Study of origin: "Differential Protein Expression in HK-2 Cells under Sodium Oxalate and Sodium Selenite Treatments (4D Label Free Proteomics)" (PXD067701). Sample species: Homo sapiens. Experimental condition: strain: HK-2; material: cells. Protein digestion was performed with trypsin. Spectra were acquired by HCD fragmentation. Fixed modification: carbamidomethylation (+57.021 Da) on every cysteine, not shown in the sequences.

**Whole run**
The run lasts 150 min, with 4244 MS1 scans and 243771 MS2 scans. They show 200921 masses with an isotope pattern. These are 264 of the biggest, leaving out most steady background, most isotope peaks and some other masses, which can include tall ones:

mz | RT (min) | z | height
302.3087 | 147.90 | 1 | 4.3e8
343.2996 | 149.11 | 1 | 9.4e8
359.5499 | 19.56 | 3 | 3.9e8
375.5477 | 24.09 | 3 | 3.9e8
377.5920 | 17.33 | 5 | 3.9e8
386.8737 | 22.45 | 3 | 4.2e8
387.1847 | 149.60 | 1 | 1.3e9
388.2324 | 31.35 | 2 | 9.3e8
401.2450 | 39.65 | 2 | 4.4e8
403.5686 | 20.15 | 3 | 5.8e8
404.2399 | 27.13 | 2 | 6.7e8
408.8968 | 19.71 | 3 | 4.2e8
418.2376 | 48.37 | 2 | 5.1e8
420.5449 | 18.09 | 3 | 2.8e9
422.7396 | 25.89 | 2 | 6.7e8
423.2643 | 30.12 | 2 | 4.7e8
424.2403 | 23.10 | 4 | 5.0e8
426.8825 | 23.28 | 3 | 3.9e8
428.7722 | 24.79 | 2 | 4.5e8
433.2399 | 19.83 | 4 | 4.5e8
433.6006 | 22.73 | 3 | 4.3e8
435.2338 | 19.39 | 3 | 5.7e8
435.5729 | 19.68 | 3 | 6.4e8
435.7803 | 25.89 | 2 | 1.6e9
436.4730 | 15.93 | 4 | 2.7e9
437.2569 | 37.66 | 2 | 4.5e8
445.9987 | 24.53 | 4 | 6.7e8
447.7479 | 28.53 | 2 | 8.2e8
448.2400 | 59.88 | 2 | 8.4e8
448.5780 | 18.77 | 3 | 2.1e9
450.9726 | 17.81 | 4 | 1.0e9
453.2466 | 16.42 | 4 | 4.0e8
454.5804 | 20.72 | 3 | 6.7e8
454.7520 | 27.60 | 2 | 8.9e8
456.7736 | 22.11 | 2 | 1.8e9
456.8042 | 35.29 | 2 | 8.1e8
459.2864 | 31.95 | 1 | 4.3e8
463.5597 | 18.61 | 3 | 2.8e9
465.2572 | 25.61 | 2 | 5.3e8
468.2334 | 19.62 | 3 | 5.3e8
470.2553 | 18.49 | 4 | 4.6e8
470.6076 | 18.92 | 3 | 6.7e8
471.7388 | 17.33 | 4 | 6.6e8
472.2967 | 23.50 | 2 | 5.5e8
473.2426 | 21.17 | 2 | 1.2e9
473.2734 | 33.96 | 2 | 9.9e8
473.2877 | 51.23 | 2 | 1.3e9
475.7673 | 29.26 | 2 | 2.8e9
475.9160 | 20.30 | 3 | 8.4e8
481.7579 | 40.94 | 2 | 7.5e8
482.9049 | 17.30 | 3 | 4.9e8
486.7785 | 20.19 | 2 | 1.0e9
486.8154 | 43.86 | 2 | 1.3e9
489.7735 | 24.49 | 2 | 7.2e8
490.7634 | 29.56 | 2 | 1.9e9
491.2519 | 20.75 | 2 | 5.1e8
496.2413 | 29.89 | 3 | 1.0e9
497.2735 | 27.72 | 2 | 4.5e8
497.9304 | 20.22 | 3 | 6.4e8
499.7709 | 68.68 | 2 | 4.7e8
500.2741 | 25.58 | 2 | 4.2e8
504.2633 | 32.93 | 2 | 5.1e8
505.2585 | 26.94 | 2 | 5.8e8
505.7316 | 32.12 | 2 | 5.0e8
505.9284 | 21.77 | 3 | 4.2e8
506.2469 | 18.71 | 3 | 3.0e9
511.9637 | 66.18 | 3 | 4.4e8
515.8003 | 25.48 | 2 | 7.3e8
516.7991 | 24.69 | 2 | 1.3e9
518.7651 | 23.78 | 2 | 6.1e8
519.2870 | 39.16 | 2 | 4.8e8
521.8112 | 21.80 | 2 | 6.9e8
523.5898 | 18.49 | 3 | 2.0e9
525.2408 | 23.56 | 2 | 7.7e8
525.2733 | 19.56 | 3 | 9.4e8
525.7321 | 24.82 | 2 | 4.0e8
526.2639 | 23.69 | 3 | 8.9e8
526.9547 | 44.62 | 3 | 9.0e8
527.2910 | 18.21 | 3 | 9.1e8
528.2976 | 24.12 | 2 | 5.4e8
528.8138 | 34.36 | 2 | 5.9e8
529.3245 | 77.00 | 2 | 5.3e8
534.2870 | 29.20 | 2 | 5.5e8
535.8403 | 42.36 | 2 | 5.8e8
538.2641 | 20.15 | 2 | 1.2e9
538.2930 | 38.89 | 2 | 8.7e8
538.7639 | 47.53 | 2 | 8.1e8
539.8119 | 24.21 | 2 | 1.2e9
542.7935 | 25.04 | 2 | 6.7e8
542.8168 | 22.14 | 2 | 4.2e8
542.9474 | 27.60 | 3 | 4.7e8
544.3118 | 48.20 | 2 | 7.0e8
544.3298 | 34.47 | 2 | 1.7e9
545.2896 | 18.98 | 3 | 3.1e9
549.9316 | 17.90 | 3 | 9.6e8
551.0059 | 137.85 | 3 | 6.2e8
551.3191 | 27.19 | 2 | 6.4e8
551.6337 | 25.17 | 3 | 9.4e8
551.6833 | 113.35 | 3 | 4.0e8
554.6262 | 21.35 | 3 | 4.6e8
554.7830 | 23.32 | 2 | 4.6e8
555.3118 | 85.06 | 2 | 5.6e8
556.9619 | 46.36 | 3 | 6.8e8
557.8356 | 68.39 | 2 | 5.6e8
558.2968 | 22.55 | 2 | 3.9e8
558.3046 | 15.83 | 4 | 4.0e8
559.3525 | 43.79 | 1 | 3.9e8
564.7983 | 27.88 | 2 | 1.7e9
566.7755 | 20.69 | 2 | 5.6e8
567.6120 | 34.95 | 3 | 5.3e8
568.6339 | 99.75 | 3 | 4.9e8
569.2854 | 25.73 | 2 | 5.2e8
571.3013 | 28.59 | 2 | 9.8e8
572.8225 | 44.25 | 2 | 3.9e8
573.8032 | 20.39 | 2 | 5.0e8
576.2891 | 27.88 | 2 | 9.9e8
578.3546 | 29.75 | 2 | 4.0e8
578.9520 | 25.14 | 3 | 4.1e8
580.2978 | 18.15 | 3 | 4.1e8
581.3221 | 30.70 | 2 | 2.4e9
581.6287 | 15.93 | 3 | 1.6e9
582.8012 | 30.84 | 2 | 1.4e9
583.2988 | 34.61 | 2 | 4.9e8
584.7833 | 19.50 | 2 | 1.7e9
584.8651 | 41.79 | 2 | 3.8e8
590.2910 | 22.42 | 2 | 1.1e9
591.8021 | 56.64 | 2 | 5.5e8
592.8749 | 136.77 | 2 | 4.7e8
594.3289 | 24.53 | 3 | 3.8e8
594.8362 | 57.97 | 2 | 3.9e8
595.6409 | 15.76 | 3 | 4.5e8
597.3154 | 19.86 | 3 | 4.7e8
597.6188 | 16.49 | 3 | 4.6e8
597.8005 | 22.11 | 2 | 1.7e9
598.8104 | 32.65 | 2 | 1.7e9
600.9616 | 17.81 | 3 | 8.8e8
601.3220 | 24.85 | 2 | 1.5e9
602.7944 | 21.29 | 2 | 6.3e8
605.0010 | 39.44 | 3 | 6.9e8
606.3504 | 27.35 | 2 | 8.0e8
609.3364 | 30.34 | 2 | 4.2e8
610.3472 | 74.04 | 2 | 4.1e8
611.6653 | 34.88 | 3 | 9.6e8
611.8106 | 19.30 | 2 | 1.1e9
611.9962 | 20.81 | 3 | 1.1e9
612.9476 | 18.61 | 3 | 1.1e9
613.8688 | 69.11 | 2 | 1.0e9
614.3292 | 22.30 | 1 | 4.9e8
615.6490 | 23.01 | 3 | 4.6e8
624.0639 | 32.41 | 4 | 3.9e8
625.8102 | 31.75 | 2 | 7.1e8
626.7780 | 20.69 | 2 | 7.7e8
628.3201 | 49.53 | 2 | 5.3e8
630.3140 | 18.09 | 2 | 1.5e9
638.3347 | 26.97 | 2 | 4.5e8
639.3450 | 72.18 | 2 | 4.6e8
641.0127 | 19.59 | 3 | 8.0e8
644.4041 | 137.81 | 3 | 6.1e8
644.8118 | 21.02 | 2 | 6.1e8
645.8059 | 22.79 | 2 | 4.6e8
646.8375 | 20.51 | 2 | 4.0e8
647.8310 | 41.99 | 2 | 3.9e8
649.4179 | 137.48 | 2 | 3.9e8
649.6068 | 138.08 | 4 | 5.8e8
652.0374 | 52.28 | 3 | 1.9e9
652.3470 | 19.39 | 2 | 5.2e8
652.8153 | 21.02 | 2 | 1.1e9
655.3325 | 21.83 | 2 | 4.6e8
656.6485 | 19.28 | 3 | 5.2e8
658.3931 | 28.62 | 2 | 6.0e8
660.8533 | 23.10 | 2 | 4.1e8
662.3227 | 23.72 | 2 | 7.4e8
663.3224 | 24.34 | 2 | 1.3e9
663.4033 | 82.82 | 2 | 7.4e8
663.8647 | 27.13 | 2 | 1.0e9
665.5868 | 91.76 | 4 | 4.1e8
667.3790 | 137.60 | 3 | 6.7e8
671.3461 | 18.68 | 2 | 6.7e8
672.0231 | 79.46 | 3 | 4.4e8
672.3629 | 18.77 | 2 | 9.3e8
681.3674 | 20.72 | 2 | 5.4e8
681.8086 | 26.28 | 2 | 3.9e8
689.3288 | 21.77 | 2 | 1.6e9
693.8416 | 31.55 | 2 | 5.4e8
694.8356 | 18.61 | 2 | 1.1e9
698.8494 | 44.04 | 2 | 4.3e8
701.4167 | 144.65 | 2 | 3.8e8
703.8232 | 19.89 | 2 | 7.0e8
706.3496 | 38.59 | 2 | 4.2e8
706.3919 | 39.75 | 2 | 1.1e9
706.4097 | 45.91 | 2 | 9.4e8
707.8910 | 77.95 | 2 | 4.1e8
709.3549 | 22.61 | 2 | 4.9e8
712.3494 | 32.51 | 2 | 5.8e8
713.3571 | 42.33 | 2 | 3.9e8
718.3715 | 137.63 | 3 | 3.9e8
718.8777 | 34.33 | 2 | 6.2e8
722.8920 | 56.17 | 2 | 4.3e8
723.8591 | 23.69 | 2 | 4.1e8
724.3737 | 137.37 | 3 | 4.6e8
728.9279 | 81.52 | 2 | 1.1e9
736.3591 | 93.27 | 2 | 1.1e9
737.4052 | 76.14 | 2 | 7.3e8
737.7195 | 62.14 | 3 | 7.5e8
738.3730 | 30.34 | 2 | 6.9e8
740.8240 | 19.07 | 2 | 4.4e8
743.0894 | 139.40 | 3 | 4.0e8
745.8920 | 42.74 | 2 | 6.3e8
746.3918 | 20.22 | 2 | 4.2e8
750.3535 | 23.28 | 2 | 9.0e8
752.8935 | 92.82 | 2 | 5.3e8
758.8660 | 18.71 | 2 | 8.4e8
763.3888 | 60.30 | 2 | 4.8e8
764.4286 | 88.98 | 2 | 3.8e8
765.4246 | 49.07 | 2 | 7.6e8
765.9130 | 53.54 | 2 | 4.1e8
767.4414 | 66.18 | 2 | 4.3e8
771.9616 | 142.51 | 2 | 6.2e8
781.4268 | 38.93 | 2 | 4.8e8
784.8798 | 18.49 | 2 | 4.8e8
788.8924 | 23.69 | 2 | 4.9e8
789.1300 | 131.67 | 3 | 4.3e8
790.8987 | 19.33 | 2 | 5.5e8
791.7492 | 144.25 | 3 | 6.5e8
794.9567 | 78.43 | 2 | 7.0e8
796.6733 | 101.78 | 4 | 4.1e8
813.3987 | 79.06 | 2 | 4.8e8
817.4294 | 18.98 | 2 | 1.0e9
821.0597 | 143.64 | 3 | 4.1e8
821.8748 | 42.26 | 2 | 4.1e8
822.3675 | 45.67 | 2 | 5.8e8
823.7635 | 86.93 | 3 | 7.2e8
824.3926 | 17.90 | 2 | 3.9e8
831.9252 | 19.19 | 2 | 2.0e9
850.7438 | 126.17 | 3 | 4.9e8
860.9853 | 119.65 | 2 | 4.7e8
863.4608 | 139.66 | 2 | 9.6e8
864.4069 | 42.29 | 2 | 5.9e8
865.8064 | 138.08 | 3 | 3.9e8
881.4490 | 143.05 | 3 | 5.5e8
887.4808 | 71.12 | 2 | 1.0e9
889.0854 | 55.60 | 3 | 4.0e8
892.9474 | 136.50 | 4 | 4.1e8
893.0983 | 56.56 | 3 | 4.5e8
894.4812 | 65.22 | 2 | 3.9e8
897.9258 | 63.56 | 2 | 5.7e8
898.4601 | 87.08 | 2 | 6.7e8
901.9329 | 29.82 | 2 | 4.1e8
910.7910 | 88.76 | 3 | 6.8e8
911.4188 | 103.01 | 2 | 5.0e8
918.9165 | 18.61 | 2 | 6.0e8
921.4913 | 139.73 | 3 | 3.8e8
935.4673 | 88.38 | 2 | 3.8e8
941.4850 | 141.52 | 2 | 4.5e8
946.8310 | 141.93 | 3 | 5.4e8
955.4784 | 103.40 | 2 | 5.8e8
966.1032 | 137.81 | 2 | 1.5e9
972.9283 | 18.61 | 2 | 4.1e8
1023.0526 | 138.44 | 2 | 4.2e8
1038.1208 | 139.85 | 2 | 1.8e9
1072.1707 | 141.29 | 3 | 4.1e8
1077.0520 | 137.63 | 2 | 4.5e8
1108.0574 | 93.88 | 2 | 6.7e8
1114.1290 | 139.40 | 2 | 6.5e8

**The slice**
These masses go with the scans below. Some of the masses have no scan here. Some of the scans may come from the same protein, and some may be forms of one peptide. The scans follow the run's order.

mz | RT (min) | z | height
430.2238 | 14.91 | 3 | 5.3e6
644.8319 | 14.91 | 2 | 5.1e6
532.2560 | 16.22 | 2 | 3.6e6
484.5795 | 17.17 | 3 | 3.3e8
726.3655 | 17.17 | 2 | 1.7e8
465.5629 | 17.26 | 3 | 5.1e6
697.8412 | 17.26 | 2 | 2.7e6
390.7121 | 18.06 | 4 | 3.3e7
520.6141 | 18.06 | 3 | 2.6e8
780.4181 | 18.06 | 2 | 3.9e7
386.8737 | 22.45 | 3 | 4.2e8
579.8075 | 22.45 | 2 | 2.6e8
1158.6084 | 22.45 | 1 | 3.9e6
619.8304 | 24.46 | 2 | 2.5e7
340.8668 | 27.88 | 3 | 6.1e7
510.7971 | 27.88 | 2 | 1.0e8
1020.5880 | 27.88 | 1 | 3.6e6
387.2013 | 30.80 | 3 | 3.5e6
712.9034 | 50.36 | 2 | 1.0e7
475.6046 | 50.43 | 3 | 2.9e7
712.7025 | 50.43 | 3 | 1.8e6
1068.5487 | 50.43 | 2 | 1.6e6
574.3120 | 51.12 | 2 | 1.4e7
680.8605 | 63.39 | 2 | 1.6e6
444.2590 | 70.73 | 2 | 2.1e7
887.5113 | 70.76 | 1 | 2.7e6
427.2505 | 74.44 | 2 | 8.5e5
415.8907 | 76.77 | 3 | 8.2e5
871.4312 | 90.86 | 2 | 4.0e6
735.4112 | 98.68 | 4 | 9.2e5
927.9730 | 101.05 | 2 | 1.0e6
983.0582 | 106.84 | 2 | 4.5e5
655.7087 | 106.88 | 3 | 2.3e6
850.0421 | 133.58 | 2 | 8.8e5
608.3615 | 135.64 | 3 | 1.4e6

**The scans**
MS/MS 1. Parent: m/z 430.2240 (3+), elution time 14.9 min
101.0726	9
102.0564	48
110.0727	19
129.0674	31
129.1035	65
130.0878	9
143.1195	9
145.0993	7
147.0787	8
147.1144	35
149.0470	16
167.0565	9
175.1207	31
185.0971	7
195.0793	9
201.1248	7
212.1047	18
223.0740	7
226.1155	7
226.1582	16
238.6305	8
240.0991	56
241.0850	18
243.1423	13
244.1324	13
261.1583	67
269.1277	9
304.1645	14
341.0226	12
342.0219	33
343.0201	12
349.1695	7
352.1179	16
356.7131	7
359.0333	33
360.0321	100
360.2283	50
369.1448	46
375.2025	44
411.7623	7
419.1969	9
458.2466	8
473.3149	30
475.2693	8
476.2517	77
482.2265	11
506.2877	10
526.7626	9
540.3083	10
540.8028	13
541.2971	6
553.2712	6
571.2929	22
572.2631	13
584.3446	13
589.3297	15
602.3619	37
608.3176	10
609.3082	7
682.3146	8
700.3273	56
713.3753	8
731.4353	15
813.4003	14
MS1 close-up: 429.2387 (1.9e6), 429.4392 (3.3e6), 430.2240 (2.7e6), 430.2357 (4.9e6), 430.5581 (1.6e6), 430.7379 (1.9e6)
Matches:
1. KPESEELTAER [0.99]
Protein: Protein disulfide-isomerase (P4HB, P07237)
Labelled peaks: 102.0564 = imm E; 175.1207 = y1; 226.1582 = b2; 238.6305 = y4(2+); 304.1645 = y2; 375.2025 = y3; 458.2466 = y4-18; 476.2517 = y4; 553.2712 = b5-18; 572.2631 = y10-17(2+); 589.3297 = y5; 682.3146 = b6-18; 700.3273 = b6; 813.4003 = b7

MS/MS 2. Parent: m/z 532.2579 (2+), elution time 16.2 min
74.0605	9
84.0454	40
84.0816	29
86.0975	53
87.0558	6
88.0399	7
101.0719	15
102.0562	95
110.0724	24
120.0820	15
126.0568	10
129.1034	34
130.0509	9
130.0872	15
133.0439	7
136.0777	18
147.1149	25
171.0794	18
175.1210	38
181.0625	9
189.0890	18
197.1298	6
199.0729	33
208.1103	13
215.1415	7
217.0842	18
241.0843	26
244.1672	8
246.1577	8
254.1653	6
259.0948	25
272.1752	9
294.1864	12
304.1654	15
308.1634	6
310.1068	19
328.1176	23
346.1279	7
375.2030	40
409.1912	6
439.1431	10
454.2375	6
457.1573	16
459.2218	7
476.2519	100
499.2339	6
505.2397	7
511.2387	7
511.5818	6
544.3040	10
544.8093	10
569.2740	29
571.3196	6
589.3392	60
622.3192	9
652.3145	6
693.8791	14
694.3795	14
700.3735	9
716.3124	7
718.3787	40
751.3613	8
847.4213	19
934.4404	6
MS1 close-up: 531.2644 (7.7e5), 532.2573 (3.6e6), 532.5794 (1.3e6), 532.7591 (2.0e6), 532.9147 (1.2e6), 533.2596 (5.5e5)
Against scan 1, this peptide measures about 225.15 Da lighter. Shared peaks include scan 1's y1, y2, y3, y4 and y5.
Matches:
1. ESEELTAER [0.99]
Protein: Protein disulfide-isomerase (P4HB, P07237)
Labelled peaks: 74.0605 = imm T; 84.0454 = imm E-18; 86.0975 = imm L/I; 102.0562 = a1; 175.1210 = y1; 189.0890 = a2; 197.1298 = LT-18 internal; 199.0729 = b2-18; 215.1415 = LT internal; 217.0842 = b2; 241.0843 = EE-18 internal; 259.0948 = EE internal; 304.1654 = y2; 328.1176 = b3-18; 346.1279 = b3; 375.2030 = y3; 457.1573 = b4-18; 459.2218 = y4-17; 476.2519 = y4; 589.3392 = y5; 700.3735 = y6-18; 718.3787 = y6; 847.4213 = y7

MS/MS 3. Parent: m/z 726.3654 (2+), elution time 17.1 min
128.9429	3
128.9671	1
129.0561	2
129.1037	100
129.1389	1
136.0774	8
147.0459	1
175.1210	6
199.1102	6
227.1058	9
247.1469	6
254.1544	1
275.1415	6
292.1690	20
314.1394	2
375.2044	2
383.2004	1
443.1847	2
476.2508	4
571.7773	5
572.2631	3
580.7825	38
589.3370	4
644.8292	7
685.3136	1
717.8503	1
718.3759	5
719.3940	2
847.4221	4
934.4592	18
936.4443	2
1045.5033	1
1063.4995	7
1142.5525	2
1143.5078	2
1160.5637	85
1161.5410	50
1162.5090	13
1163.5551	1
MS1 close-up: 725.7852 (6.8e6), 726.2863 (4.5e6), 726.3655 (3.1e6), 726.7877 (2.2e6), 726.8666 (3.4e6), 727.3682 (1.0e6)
Relative to scan 1, the neutral mass is about 163.07 Da heavier. The peaks in common include that scan's y1, y3, y4 and y5.
Matches:
1. YKPESEELTAER [0.99]
Protein: Protein disulfide-isomerase (P4HB, P07237)
Labelled peaks: 136.0774 = imm Y; 175.1210 = y1; 199.1102 = PE-28 internal; 227.1058 = PE internal; 275.1415 = b2-17; 292.1690 = b2; 314.1394 = PES internal; 375.2044 = y3; 443.1847 = PESE internal; 476.2508 = y4; 571.7773 = y10-18(2+); 572.2631 = y10-17(2+); 580.7825 = y10(2+); 589.3370 = y5; 644.8292 = y11(2+); 685.3136 = PESEEL internal; 717.8503 = precursor-17(2+); 718.3759 = y6; 847.4221 = y7; 934.4592 = y8; 1045.5033 = y9-18; 1063.4995 = y9; 1142.5525 = y10-18; 1160.5637 = y10

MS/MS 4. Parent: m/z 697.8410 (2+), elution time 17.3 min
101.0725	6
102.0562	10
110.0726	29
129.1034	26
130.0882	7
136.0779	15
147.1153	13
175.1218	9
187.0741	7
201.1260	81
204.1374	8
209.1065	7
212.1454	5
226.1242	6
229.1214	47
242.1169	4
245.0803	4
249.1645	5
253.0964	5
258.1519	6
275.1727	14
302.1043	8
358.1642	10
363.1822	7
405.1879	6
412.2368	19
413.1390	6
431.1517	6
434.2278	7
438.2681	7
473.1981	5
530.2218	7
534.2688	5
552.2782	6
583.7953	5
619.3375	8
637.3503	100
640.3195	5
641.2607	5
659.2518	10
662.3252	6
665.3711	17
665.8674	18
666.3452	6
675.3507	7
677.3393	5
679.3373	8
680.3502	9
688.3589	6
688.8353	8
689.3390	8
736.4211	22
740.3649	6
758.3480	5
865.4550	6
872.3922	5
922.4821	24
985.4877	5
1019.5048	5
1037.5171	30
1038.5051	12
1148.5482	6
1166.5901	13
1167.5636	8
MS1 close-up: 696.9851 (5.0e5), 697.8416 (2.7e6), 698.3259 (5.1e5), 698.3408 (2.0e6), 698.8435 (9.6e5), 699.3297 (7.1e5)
Matches:
1. DLEDGEVPQHAGK [0.99]
Protein: Bromodomain-containing protein 3 (BRD3, Q15059)
Labelled peaks: 101.0725 = imm Q; 102.0562 = imm E; 110.0726 = imm H; 129.1034 = y1-18; 130.0882 = y1-17; 147.1153 = y1; 187.0741 = GE internal; 201.1260 = a2; 204.1374 = y2; 209.1065 = HA internal; 229.1214 = b2; 245.0803 = ED internal; 258.1519 = y3-17; 275.1727 = y3; 302.1043 = EDG internal; 358.1642 = b3; 363.1822 = PQH internal; 412.2368 = y4; 473.1981 = b4; 530.2218 = b5; 637.3503 = y6; 640.3195 = y12(2+); 641.2607 = b6-18; 659.2518 = b6; 688.8353 = precursor-18(2+); 689.3390 = precursor-17(2+); 736.4211 = y7; 865.4550 = y8; 922.4821 = y9; 1019.5048 = y10-18; 1037.5171 = y10; 1148.5482 = y11-18

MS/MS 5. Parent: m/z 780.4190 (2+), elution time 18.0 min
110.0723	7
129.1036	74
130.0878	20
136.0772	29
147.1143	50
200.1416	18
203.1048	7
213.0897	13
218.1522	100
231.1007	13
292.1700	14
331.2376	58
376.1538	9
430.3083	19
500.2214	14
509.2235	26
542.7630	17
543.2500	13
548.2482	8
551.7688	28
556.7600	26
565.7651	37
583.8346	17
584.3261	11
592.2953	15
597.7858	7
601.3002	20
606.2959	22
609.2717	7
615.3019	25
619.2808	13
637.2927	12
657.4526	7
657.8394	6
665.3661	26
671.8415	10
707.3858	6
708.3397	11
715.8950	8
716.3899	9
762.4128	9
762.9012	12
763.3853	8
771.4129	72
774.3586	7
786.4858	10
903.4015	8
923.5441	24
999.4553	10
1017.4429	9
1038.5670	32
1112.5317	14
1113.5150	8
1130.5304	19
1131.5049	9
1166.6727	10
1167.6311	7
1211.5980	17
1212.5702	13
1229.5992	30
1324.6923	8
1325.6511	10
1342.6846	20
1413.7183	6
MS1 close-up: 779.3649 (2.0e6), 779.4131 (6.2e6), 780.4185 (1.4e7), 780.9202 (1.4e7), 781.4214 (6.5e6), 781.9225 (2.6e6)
Matches:
1. ETYKDHENIVIAK [0.99]
Protein: Protein disulfide-isomerase (P4HB, P07237)
Labelled peaks: 110.0723 = imm H; 129.1036 = y1-18; 130.0878 = y1-17; 136.0772 = imm Y; 147.1143 = y1; 200.1416 = y2-18; 203.1048 = a2; 213.0897 = b2-18; 218.1522 = y2; 231.1007 = b2; 292.1700 = YK internal; 331.2376 = y3; 376.1538 = b3-18; 430.3083 = y4; 500.2214 = b8-18(2+); 509.2235 = b8(2+); 556.7600 = b9-18(2+); 565.7651 = b9(2+); 583.8346 = y10(2+); 606.2959 = b10-18(2+); 615.3019 = b10(2+); 619.2808 = b5-18; 637.2927 = b5; 665.3661 = y11(2+); 671.8415 = b11(2+); 707.3858 = y12-17(2+); 715.8950 = y12(2+); 771.4129 = precursor-18(2+); 774.3586 = b6; 786.4858 = y7; 903.4015 = b7; 923.5441 = y8; 1017.4429 = b8; 1038.5670 = y9; 1112.5317 = b9-18; 1113.5150 = b9-17; 1130.5304 = b9; 1166.6727 = y10; 1211.5980 = b10-18; 1212.5702 = b10-17; 1229.5992 = b10; 1324.6923 = b11-18; 1325.6511 = b11-17; 1342.6846 = b11; 1413.7183 = b12

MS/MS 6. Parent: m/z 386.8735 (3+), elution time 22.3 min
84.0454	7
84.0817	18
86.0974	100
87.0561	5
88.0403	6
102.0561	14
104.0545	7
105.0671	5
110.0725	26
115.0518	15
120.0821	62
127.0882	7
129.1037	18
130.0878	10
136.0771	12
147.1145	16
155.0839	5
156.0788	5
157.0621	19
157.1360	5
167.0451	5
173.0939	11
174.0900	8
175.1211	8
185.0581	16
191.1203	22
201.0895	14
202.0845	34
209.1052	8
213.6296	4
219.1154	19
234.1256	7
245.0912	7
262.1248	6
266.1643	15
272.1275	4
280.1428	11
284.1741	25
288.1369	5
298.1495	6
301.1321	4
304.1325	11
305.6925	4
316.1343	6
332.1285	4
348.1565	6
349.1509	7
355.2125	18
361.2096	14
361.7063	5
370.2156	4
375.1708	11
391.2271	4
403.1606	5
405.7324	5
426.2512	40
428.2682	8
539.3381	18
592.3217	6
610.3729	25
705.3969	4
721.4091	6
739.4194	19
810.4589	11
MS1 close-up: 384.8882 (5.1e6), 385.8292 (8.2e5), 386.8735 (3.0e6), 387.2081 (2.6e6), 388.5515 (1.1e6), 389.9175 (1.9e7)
Matches:
1. SNFAEALAAHK [0.99]
Protein: Protein disulfide-isomerase (P4HB, P07237)
Labelled peaks: 84.0454 = imm E-18; 84.0817 = imm K-17; 86.0974 = imm L/I; 87.0561 = imm N; 102.0561 = imm E; 110.0725 = imm H; 120.0821 = imm F; 129.1037 = y1-18; 130.0878 = y1-17; 147.1145 = y1; 173.0939 = AE-28 internal; 174.0900 = a2; 185.0581 = b2-17; 191.1203 = FA-28 internal; 201.0895 = AE internal; 202.0845 = b2; 209.1052 = AH internal; 213.6296 = y4(2+); 219.1154 = FA internal; 266.1643 = y2-18; 272.1275 = AEA internal; 280.1428 = AAH internal; 284.1741 = y2; 305.6925 = y6(2+); 332.1285 = b3-17; 349.1509 = b3; 355.2125 = y3; 361.2096 = y7-18(2+); 370.2156 = y7(2+); 403.1606 = b4-17; 405.7324 = y8(2+); 426.2512 = y4; 539.3381 = y5; 610.3729 = y6; 721.4091 = y7-18; 739.4194 = y7; 810.4589 = y8

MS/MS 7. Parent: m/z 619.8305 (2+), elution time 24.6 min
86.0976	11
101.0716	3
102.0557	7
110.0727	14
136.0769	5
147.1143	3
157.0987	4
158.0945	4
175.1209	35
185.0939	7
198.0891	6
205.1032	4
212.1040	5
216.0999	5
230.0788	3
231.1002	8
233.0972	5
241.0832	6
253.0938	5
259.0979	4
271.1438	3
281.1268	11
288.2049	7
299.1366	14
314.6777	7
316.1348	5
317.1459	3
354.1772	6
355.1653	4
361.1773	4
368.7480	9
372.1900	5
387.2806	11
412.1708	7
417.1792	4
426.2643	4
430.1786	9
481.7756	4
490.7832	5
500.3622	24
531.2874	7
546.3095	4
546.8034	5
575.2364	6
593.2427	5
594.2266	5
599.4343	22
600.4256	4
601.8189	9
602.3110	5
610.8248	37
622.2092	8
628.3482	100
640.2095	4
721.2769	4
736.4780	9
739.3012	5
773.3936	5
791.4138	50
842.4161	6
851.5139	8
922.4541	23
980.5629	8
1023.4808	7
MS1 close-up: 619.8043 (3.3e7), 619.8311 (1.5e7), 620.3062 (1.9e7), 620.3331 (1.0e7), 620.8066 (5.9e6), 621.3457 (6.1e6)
Matches:
1. EEEDHVLVLR [0.99]
Protein: Protein disulfide-isomerase (P4HB, P07237)
Labelled peaks: 86.0976 = imm L/I; 102.0557 = a1; 110.0727 = imm H; 158.0945 = y1-17; 175.1209 = y1; 231.1002 = a2; 241.0832 = b2-18; 259.0979 = b2; 288.2049 = y2; 368.7480 = y6(2+); 387.2806 = y3; 426.2643 = y7(2+); 481.7756 = y8-18(2+); 490.7832 = y8(2+); 500.3622 = y4; 546.3095 = y9-18(2+); 546.8034 = y9-17(2+); 599.4343 = y5; 610.8248 = precursor-18(2+); 622.2092 = b5-18; 721.2769 = b6-18; 736.4780 = y6; 739.3012 = b6; 851.5139 = y7; 980.5629 = y8

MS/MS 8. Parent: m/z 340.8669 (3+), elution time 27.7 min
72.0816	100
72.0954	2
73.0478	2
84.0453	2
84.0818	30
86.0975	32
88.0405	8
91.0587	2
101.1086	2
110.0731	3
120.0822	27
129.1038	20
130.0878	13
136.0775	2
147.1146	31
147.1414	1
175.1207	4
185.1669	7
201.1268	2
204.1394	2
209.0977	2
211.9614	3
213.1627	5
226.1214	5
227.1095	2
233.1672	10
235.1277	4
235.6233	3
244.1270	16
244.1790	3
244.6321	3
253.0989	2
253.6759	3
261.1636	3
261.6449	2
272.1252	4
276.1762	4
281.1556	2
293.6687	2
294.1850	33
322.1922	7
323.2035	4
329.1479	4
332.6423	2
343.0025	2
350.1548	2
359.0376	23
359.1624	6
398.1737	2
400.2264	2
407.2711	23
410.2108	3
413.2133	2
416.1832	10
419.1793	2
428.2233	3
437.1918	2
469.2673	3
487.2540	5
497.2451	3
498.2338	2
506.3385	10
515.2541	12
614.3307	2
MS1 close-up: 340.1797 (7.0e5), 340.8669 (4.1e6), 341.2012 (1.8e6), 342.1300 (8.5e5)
Matches:
1. DKDGVVLFK [0.99]
Protein: Protein disulfide-isomerase (P4HB, P07237)
Labelled peaks: 72.0816 = imm V; 84.0818 = imm K-17; 86.0975 = imm L/I; 88.0405 = a1; 101.1086 = imm K; 120.0822 = imm F; 129.1038 = y1-18; 130.0878 = y1-17; 147.1146 = y1; 185.1669 = VL-28 internal; 204.1394 = y3(2+); 213.1627 = VL internal; 226.1214 = b2-18; 227.1095 = b2-17; 233.1672 = LF-28 internal; 253.6759 = y4(2+); 261.1636 = LF internal; 272.1252 = DGV internal; 276.1762 = y2-18; 294.1850 = y2; 323.2035 = y6-17(2+); 359.1624 = b3; 398.1737 = b4-18; 400.2264 = KDGV internal; 407.2711 = y3; 416.1832 = b4; 487.2540 = a5; 497.2451 = b5-18; 506.3385 = y4; 515.2541 = b5; 614.3307 = b6

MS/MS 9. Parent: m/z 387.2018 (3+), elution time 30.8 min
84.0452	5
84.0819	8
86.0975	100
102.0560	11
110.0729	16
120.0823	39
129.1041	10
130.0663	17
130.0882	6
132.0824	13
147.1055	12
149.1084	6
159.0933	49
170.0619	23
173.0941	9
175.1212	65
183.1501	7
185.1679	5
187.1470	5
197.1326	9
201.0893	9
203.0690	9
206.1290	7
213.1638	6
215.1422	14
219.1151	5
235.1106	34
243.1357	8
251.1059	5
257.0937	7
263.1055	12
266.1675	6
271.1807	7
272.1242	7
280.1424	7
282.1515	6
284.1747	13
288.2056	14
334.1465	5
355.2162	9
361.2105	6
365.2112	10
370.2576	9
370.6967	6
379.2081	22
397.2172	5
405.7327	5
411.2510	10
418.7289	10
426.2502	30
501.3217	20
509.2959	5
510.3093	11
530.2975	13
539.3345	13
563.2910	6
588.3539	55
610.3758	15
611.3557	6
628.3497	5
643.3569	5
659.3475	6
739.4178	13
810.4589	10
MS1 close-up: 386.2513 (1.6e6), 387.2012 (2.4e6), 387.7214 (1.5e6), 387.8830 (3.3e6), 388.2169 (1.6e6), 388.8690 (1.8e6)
Against scan 6, this peptide measures about 0.98 Da heavier. The peaks in common include that scan's y2, y3, y4, y5, y6, y7, y8 and y8(2+). Moved by the same mass: that scan's b2 to 203.0690.
Matches:
1. SN[Deamidated]FAEALAAHK [0.98]
Protein: Protein disulfide-isomerase (P4HB, P07237)
Labelled peaks: 84.0452 = imm E-18; 84.0819 = imm K-17; 86.0975 = imm L/I; 102.0560 = imm E; 110.0729 = imm H; 120.0823 = imm F; 129.1041 = y1-18; 130.0882 = y1-17; 203.0690 = b2; 280.1424 = AAH internal; 284.1747 = y2; 334.1465 = N[Deamidated]FA internal; 355.2162 = y3; 361.2105 = y7-18(2+); 397.2172 = y8-17(2+); 405.7327 = y8(2+); 426.2502 = y4; 539.3345 = y5; 610.3758 = y6; 739.4178 = y7; 810.4589 = y8

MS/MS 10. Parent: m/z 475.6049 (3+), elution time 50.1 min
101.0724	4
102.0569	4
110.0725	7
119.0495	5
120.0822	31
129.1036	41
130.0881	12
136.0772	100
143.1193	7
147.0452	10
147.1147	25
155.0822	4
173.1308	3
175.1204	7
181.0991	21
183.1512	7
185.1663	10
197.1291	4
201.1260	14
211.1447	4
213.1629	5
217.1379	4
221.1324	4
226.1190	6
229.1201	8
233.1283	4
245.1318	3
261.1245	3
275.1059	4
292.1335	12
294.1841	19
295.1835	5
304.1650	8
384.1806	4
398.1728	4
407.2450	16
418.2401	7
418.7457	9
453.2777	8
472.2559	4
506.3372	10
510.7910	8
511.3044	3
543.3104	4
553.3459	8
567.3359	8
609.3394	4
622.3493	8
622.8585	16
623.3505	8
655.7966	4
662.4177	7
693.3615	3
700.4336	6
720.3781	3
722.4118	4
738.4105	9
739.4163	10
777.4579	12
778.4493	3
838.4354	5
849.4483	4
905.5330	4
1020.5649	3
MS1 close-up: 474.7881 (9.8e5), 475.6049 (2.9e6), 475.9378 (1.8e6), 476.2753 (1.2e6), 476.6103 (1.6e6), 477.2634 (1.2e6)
Against scan 8, the neutral mass is about 404.21 Da heavier. The peaks in common include that scan's y1, y2 and y4.
Matches:
1. YQLDKDGVVLFK [0.99]
Protein: Protein disulfide-isomerase (P4HB, P07237)
Labelled peaks: 101.0724 = imm Q; 120.0822 = imm F; 129.1036 = y1-18; 130.0881 = y1-17; 136.0772 = imm Y; 147.1147 = y1; 185.1663 = VL-28 internal; 201.1260 = LD-28 internal; 213.1629 = VL internal; 229.1201 = LD internal; 275.1059 = b2-17; 292.1335 = b2; 294.1841 = y2; 453.2777 = y8(2+); 506.3372 = y4; 510.7910 = y9(2+); 567.3359 = y10(2+); 622.3493 = y11-18(2+); 622.8585 = y11-17(2+); 662.4177 = y6; 777.4579 = y7; 905.5330 = y8; 1020.5649 = y9

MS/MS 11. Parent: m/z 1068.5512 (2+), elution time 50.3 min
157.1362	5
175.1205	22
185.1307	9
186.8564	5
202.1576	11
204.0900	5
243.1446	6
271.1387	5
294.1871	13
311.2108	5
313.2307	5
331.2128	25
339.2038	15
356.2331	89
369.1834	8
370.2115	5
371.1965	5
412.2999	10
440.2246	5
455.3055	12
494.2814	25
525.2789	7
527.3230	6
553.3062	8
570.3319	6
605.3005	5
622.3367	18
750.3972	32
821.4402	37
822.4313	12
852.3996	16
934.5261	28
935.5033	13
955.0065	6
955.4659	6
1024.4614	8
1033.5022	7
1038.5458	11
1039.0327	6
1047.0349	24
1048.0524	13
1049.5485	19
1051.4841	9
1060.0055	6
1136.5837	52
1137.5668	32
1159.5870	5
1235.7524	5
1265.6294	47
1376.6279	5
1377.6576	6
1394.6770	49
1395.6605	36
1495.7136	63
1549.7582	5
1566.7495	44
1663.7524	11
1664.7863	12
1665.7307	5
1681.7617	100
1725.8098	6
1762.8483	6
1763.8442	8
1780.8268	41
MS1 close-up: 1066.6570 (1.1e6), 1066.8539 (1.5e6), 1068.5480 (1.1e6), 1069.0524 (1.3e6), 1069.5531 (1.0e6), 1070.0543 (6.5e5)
Matches:
1. LAK[Carbamyl]VDATEESDLAQQYGVR [0.90]
Protein: Protein disulfide-isomerase (P4HB, P07237)
Labelled peaks: 157.1362 = a2; 175.1205 = y1; 185.1307 = b2; 331.2128 = y3; 339.2038 = b3-17; 356.2331 = b3; 455.3055 = b4; 494.2814 = y4; 525.2789 = y9(2+); 553.3062 = b5-17; 570.3319 = b5; 605.3005 = y5-17; 622.3367 = y5; 750.3972 = y6; 821.4402 = y7; 934.5261 = y8; 1049.5485 = y9; 1136.5837 = y10; 1265.6294 = y11; 1377.6576 = y12-17; 1394.6770 = y12; 1495.7136 = y13; 1549.7582 = y14-17; 1566.7495 = y14; 1663.7524 = y15-18; 1664.7863 = y15-17; 1681.7617 = y15; 1762.8483 = y16-18; 1763.8442 = y16-17; 1780.8268 = y16

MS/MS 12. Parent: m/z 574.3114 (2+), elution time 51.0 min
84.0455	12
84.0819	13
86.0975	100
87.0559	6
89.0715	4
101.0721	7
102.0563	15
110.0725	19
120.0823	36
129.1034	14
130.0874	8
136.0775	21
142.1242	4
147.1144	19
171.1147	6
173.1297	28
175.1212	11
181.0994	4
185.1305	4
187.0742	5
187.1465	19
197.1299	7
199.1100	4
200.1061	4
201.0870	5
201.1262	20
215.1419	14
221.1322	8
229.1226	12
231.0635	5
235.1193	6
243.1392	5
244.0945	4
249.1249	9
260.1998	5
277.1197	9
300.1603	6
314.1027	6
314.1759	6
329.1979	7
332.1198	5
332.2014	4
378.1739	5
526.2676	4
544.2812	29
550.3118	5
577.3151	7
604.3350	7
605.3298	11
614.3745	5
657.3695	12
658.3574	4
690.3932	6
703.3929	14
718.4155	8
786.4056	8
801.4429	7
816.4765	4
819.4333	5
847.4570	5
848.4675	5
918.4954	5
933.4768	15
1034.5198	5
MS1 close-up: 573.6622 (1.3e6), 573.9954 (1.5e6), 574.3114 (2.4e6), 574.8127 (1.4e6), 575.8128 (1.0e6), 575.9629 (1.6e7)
Matches:
1. ITFELPDNAK [0.98]
Protein: Transmembrane emp24 domain-containing protein 7 (TMED7, Q9Y3B3) (or a close relative)
Labelled peaks: 84.0455 = imm E-18; 84.0819 = imm K-17; 86.0975 = imm L/I; 87.0559 = imm N; 102.0563 = imm E; 120.0823 = imm F; 129.1034 = y1-18; 130.0874 = y1-17; 147.1144 = y1; 187.1465 = a2; 197.1299 = b2-18; 201.1262 = y2-17; 215.1419 = b2; 221.1322 = TF-28 internal; 249.1249 = TF internal; 277.1197 = FE internal; 332.2014 = y3; 526.2676 = y5-18; 544.2812 = y5; 604.3350 = b5; 657.3695 = y6; 786.4056 = y7; 933.4768 = y8; 1034.5198 = y9

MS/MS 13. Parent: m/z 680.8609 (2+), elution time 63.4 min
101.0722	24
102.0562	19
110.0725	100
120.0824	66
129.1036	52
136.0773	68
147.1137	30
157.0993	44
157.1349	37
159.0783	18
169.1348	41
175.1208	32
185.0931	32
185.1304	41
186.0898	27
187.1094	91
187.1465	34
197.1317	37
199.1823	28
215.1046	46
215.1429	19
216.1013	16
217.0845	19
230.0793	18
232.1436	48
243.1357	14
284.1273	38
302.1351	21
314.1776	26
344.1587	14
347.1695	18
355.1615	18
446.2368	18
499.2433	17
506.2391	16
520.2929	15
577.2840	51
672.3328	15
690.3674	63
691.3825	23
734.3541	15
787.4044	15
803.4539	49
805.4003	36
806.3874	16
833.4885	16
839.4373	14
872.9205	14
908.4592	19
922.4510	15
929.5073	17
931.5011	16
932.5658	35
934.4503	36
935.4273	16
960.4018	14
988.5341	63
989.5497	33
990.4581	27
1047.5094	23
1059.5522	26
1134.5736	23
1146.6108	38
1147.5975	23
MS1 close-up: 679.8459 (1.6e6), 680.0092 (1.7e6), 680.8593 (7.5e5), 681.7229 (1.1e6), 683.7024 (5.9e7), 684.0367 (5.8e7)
Matches:
1. DVSAGQLLMVDGR [0.99]
Protein: Putative phospholipase B-like 2 (PLBD2, Q8NHP8)
Labelled peaks: 101.0722 = imm Q; 175.1208 = y1; 187.1094 = a2; 215.1046 = b2; 216.1013 = SAG internal; 232.1436 = y2; 284.1273 = b3-18; 302.1351 = b3; 344.1587 = SAGQ internal; 347.1695 = y3; 355.1615 = b4-18; 446.2368 = y4; 577.2840 = y5; 672.3328 = precursor-17(2+); 690.3674 = y6; 803.4539 = y7; 931.5011 = y8; 988.5341 = y9; 1059.5522 = y10; 1146.6108 = y11

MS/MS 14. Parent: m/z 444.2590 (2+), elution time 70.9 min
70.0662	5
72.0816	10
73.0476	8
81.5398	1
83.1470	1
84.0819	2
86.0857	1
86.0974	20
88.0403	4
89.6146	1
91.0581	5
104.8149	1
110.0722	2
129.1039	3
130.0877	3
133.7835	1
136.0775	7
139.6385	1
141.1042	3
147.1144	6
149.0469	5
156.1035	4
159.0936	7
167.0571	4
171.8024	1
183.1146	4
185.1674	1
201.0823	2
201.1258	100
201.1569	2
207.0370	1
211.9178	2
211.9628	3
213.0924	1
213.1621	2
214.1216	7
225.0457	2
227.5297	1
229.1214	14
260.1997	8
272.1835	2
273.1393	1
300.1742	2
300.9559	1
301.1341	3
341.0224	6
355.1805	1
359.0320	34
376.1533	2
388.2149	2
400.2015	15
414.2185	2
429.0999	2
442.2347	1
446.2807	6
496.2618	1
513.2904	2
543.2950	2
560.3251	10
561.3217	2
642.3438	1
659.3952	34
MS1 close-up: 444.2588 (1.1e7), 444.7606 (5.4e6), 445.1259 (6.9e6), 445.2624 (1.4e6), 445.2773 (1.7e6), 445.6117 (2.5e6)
Matches:
1. DIVNWLK [0.98]
Protein: Protein disulfide-isomerase (P4HB, P07237)
Labelled peaks: 72.0816 = imm V; 84.0819 = imm K-17; 86.0974 = imm L/I; 88.0403 = a1; 129.1039 = y1-18; 130.0877 = y1-17; 147.1144 = y1; 159.0936 = imm W; 185.1674 = IV-28 internal; 201.1258 = a2; 213.1621 = IV internal; 214.1216 = VN internal; 229.1214 = b2; 260.1997 = y2; 273.1393 = NW-28 internal; 300.1742 = WL internal; 301.1341 = NW internal; 400.2015 = VNW internal; 414.2185 = NWL internal; 442.2347 = b4; 446.2807 = y3; 513.2904 = IVNW internal; 543.2950 = y4-17; 560.3251 = y4; 659.3952 = y5

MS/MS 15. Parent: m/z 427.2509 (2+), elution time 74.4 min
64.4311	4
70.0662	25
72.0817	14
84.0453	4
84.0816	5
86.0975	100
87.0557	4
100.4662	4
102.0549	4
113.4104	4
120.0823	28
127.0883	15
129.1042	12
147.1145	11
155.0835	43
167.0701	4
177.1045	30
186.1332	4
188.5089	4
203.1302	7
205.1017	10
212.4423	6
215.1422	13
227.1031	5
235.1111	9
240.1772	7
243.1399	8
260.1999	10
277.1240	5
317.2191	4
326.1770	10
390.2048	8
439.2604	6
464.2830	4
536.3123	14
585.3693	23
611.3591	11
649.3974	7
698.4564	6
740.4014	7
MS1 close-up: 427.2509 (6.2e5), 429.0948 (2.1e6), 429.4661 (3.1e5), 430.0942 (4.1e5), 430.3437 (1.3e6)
Matches:
1. LEFFGLK [0.75]
2. LEFFGIK [0.15]
Protein: Protein disulfide-isomerase (P4HB, P07237) (or a close relative)
Labelled peaks (best match): 84.0453 = imm E-18; 84.0816 = imm K-17; 86.0975 = imm L/I; 102.0549 = imm E; 120.0823 = imm F; 129.1042 = y1-18; 147.1145 = y1; 215.1422 = a2; 243.1399 = b2; 260.1999 = y2; 317.2191 = y3; 390.2048 = b3; 464.2830 = y4; 611.3591 = y5; 740.4014 = y6

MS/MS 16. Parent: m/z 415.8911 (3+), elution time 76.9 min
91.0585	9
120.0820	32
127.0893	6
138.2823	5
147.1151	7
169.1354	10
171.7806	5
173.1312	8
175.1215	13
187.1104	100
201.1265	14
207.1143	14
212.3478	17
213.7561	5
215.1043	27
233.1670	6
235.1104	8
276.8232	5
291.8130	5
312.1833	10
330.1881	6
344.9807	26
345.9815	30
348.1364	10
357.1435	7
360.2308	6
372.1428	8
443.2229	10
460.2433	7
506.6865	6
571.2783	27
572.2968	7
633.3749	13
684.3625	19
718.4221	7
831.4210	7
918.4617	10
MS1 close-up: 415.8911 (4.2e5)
Matches:
1. DVLSFIQMHR [0.99]
Protein: Cap-specific mRNA (nucleoside-2'-O-)-methyltransferase 1 (CMTR1, Q8N1G2)
Labelled peaks: 120.0820 = imm F; 173.1312 = LS-28 internal; 175.1215 = y1; 187.1104 = a2; 201.1265 = LS internal; 207.1143 = SF-28 internal; 215.1043 = b2; 235.1104 = SF internal; 312.1833 = y2; 443.2229 = y3; 571.2783 = y4; 684.3625 = y5; 831.4210 = y6; 918.4617 = y7

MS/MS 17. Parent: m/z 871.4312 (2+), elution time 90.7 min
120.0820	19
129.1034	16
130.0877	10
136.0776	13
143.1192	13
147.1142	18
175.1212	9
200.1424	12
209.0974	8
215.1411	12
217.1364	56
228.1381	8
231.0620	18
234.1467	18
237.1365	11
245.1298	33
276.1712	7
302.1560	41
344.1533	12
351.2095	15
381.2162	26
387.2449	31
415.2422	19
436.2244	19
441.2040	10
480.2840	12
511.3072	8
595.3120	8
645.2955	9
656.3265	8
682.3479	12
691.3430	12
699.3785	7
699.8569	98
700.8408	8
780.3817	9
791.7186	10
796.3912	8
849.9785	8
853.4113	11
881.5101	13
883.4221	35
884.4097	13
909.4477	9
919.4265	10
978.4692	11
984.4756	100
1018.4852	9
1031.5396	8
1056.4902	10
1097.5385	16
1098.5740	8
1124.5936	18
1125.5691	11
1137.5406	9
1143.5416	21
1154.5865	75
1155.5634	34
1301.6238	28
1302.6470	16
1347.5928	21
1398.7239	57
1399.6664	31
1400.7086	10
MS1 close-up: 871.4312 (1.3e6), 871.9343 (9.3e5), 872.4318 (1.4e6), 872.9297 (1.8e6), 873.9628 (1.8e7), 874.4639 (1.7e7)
Matches:
1. DDIPFGITSNSDVFSK [0.99]
Protein: Protein disulfide-isomerase (P4HB, P07237)
Labelled peaks: 120.0820 = imm F; 129.1034 = y1-18; 130.0877 = y1-17; 147.1142 = y1; 215.1411 = IT internal; 217.1364 = PF-28 internal; 231.0620 = b2; 234.1467 = y2; 245.1298 = PF internal; 344.1533 = b3; 381.2162 = y3; 441.2040 = b4; 480.2840 = y4; 595.3120 = y5; 645.2955 = b6; 682.3479 = y6; 691.3430 = y13-17(2+); 699.8569 = y13(2+); 796.3912 = y7; 883.4221 = y8; 984.4756 = y9; 1097.5385 = y10; 1137.5406 = y11-17; 1154.5865 = y11; 1301.6238 = y12; 1398.7239 = y13

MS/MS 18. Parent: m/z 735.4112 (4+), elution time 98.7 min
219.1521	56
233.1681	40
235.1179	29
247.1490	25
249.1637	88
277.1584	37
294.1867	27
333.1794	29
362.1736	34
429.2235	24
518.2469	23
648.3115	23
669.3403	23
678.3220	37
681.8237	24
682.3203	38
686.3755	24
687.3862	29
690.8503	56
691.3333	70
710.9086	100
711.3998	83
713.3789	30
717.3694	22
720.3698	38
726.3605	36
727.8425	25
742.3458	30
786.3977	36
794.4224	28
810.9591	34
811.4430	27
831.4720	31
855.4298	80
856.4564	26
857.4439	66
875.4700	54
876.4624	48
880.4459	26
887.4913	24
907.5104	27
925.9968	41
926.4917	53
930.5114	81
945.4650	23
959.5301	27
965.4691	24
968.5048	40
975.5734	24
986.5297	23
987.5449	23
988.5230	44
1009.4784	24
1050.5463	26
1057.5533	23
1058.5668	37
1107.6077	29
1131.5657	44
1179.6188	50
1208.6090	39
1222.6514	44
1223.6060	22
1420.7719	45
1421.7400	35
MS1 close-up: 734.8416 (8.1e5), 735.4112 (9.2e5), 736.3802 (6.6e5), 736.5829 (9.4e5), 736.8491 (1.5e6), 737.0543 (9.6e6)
Matches:
1. SHFFLATALVTESIPAEHVVTDSPIKK via the M+1 peak [0.60]
2. none of these [0.40]
Protein: Versican core protein (VCAN, P13611), if the peptide is right
Labelled peaks: 429.2235 = b8-18(2+); 717.3694 = b20(3+); 786.3977 = b7-18; 810.9591 = y15(2+); 857.4439 = b8-18; 875.4700 = y16(2+); 925.9968 = y17(2+); 926.4917 = y17(2+) iso1; 988.5230 = b9; 1058.5668 = y20-18(2+); 1420.7719 = y13

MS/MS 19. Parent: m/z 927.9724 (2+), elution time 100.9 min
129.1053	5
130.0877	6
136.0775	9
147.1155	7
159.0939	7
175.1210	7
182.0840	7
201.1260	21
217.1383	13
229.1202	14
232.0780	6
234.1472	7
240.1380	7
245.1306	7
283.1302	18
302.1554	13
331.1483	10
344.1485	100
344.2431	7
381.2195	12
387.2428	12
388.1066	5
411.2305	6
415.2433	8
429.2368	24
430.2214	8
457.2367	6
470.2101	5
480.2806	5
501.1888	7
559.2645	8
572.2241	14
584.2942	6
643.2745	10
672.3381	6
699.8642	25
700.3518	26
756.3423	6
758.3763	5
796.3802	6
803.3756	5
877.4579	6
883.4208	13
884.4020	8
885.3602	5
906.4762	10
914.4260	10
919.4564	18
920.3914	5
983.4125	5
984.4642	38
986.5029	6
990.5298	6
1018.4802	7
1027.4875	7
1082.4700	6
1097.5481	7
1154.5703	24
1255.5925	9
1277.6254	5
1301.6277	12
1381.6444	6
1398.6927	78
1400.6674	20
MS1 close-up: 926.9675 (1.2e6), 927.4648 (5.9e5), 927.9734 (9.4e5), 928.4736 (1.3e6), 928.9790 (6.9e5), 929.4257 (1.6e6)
Compared with scan 17, the neutral mass is about 113.08 Da heavier. The peaks in common include that scan's y4, y7, y8, y9, y10, y11, y12 and y13(2+). Moved by the same mass: that scan's b2 to 344.1485 (b3 here), b3 to 457.2367 (b4 here), b6 to 758.3763 (b7 here).
Matches:
1. IDDIPFGITSNSDVFSK [0.99]
Protein: Protein disulfide-isomerase (P4HB, P07237)
Labelled peaks: 130.0877 = y1-17; 147.1155 = y1; 201.1260 = a2; 229.1202 = b2; 234.1472 = y2; 245.1306 = PF internal; 344.1485 = b3; 381.2195 = y3; 429.2368 = a4; 457.2367 = b4; 480.2806 = y4; 699.8642 = y13(2+); 758.3763 = b7; 796.3802 = y7; 883.4208 = y8; 919.4564 = precursor-17(2+); 984.4642 = y9; 1097.5481 = y10; 1154.5703 = y11; 1301.6277 = y12; 1381.6444 = y13-17; 1398.6927 = y13

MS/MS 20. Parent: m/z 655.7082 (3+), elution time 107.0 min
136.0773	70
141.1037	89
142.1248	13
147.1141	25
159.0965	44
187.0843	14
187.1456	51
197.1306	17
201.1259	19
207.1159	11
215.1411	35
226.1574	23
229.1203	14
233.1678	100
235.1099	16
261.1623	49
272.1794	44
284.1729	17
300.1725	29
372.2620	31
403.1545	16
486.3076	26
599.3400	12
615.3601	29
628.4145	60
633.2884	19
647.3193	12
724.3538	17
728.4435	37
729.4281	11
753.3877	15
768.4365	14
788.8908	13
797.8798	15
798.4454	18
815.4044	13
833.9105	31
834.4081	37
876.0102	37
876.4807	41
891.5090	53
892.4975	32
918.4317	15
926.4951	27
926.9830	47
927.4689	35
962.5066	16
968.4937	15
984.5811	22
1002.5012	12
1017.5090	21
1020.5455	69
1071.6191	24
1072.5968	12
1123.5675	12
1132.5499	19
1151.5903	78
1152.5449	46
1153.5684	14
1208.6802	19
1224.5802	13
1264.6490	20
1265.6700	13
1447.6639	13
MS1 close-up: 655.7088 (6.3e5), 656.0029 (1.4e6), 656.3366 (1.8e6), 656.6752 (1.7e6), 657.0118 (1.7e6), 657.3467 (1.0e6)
Matches:
1. ITSQDVLHSWAVPTLGLK [0.90]
Protein: Cytochrome c oxidase subunit 2 (MT-CO2, P00403)
Labelled peaks: 147.1141 = y1; 187.1456 = a2; 197.1306 = b2-18; 215.1411 = b2; 628.4145 = y6; 768.4365 = y14(2+); 926.4951 = y17(2+); 984.5811 = y9; 1071.6191 = y10; 1208.6802 = y11

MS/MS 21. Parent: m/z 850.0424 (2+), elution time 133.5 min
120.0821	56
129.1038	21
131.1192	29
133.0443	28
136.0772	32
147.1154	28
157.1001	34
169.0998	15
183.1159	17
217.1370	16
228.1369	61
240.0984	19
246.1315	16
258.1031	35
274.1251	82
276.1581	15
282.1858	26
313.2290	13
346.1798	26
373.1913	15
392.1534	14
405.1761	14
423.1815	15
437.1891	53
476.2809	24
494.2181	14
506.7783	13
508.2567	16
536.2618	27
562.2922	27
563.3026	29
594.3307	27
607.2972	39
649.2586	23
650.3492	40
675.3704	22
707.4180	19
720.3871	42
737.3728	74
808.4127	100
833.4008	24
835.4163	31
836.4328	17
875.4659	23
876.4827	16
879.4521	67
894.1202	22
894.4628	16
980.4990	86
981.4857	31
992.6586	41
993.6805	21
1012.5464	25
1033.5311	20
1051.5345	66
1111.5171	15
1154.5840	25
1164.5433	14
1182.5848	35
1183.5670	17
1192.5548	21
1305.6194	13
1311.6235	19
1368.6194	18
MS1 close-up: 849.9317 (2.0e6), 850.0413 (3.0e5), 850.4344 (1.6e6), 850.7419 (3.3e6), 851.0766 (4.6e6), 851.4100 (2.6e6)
Matches:
1. LTEHLIPLLPQLLAK [0.60]
2. none of these [0.40]
Protein: Cohesin subunit SA-3 (STAG3, Q9UJ98), if the peptide is right
Labelled peaks: 129.1038 = y1-18; 147.1154 = y1; 594.3307 = b5; 707.4180 = b6; 992.6586 = y9
Probable second peptide in the scan: LCYVALDFEQEMATAASSSSLEK (3+), giving 563.3026 = y5; 737.3728 = y7; 1111.5171 = b9; 1368.6194 = b11

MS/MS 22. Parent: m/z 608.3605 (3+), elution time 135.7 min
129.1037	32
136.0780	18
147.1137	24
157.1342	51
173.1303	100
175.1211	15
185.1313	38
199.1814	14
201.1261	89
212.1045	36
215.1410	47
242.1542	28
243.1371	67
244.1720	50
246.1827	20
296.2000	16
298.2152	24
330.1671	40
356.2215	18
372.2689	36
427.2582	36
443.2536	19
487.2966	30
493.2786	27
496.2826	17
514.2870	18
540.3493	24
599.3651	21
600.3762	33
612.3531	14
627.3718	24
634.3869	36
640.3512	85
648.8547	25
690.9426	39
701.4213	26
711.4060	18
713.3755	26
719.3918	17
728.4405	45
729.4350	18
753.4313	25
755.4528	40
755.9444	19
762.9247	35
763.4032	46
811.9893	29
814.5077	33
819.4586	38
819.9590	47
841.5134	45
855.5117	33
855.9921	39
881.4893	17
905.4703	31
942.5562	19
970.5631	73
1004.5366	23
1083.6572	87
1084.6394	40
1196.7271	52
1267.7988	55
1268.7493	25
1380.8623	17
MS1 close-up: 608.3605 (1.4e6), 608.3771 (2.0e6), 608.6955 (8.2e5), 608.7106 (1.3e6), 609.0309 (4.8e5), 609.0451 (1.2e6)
Matches:
1. HLELFLQQLQEVVVK [0.99]
Protein: Cohesin subunit SA-3 (STAG3, Q9UJ98)
Labelled peaks: 129.1037 = y1-18; 147.1137 = y1; 173.1303 = y3(2+); 246.1827 = y2; 493.2786 = b4; 612.3531 = a5; 640.3512 = b5; 701.4213 = y6; 753.4313 = b6; 814.5077 = y7; 881.4893 = b7; 942.5562 = y8

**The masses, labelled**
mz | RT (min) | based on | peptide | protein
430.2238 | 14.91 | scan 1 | KPESEELTAER | P4HB
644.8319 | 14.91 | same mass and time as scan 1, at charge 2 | KPESEELTAER | P4HB
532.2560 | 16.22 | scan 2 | ESEELTAER | P4HB
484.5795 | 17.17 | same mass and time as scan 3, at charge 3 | YKPESEELTAER | P4HB
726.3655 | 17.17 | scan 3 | YKPESEELTAER | P4HB
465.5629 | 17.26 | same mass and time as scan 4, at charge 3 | DLEDGEVPQHAGK | BRD3
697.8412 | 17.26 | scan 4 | DLEDGEVPQHAGK | BRD3
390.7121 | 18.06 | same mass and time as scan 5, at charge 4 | ETYKDHENIVIAK | P4HB
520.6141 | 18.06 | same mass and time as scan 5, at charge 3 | ETYKDHENIVIAK | P4HB
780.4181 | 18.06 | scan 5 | ETYKDHENIVIAK | P4HB
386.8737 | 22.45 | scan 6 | SNFAEALAAHK | P4HB
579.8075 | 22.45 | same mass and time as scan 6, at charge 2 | SNFAEALAAHK | P4HB
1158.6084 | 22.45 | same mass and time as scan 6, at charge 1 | SNFAEALAAHK | P4HB
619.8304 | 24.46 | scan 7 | EEEDHVLVLR | P4HB
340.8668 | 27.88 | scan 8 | DKDGVVLFK | P4HB
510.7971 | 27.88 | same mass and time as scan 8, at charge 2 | DKDGVVLFK | P4HB
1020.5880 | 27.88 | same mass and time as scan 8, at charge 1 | DKDGVVLFK | P4HB
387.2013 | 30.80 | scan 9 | SN[Deamidated]FAEALAAHK | P4HB
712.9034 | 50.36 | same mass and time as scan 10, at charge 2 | YQLDKDGVVLFK | P4HB
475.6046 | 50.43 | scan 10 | YQLDKDGVVLFK | P4HB
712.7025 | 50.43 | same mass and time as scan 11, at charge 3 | LAK[Carbamyl]VDATEESDLAQQYGVR | P4HB
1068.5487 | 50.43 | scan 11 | LAK[Carbamyl]VDATEESDLAQQYGVR | P4HB
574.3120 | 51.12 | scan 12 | ITFELPDNAK | TMED7 (or a close relative)
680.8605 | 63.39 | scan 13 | DVSAGQLLMVDGR | PLBD2
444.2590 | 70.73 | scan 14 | DIVNWLK | P4HB
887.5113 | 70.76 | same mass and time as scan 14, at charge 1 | DIVNWLK | P4HB
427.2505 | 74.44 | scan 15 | LEFFGLK (I or L uncertain) | P4HB (or a close relative)
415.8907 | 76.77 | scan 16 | DVLSFIQMHR | CMTR1
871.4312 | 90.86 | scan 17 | DDIPFGITSNSDVFSK | P4HB
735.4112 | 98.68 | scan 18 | SHFFLATALVTESIPAEHVVTDSPIKK via the M+1 peak (uncertain) | VCAN, if the peptide is right
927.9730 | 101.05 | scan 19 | IDDIPFGITSNSDVFSK | P4HB
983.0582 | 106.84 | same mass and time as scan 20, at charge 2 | ITSQDVLHSWAVPTLGLK | MT-CO2
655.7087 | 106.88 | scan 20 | ITSQDVLHSWAVPTLGLK | MT-CO2
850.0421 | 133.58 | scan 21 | LTEHLIPLLPQLLAK (uncertain) | STAG3, if the peptide is right
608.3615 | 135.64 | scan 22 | HLELFLQQLQEVVVK | STAG3

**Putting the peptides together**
- Scans 1, 2, 3, 5, 6, 7, 8, 9, 10, 11, 14, 15, 17 and 19: 13 peptides of Protein disulfide-isomerase (P4HB, P07237). These scans cover residues 21-30, 32-42, 79-97, 124-130, 179-207, 302-308, 327-338 and 412-424 of its 508 residues. 1 of the peptides could also come from a close relative.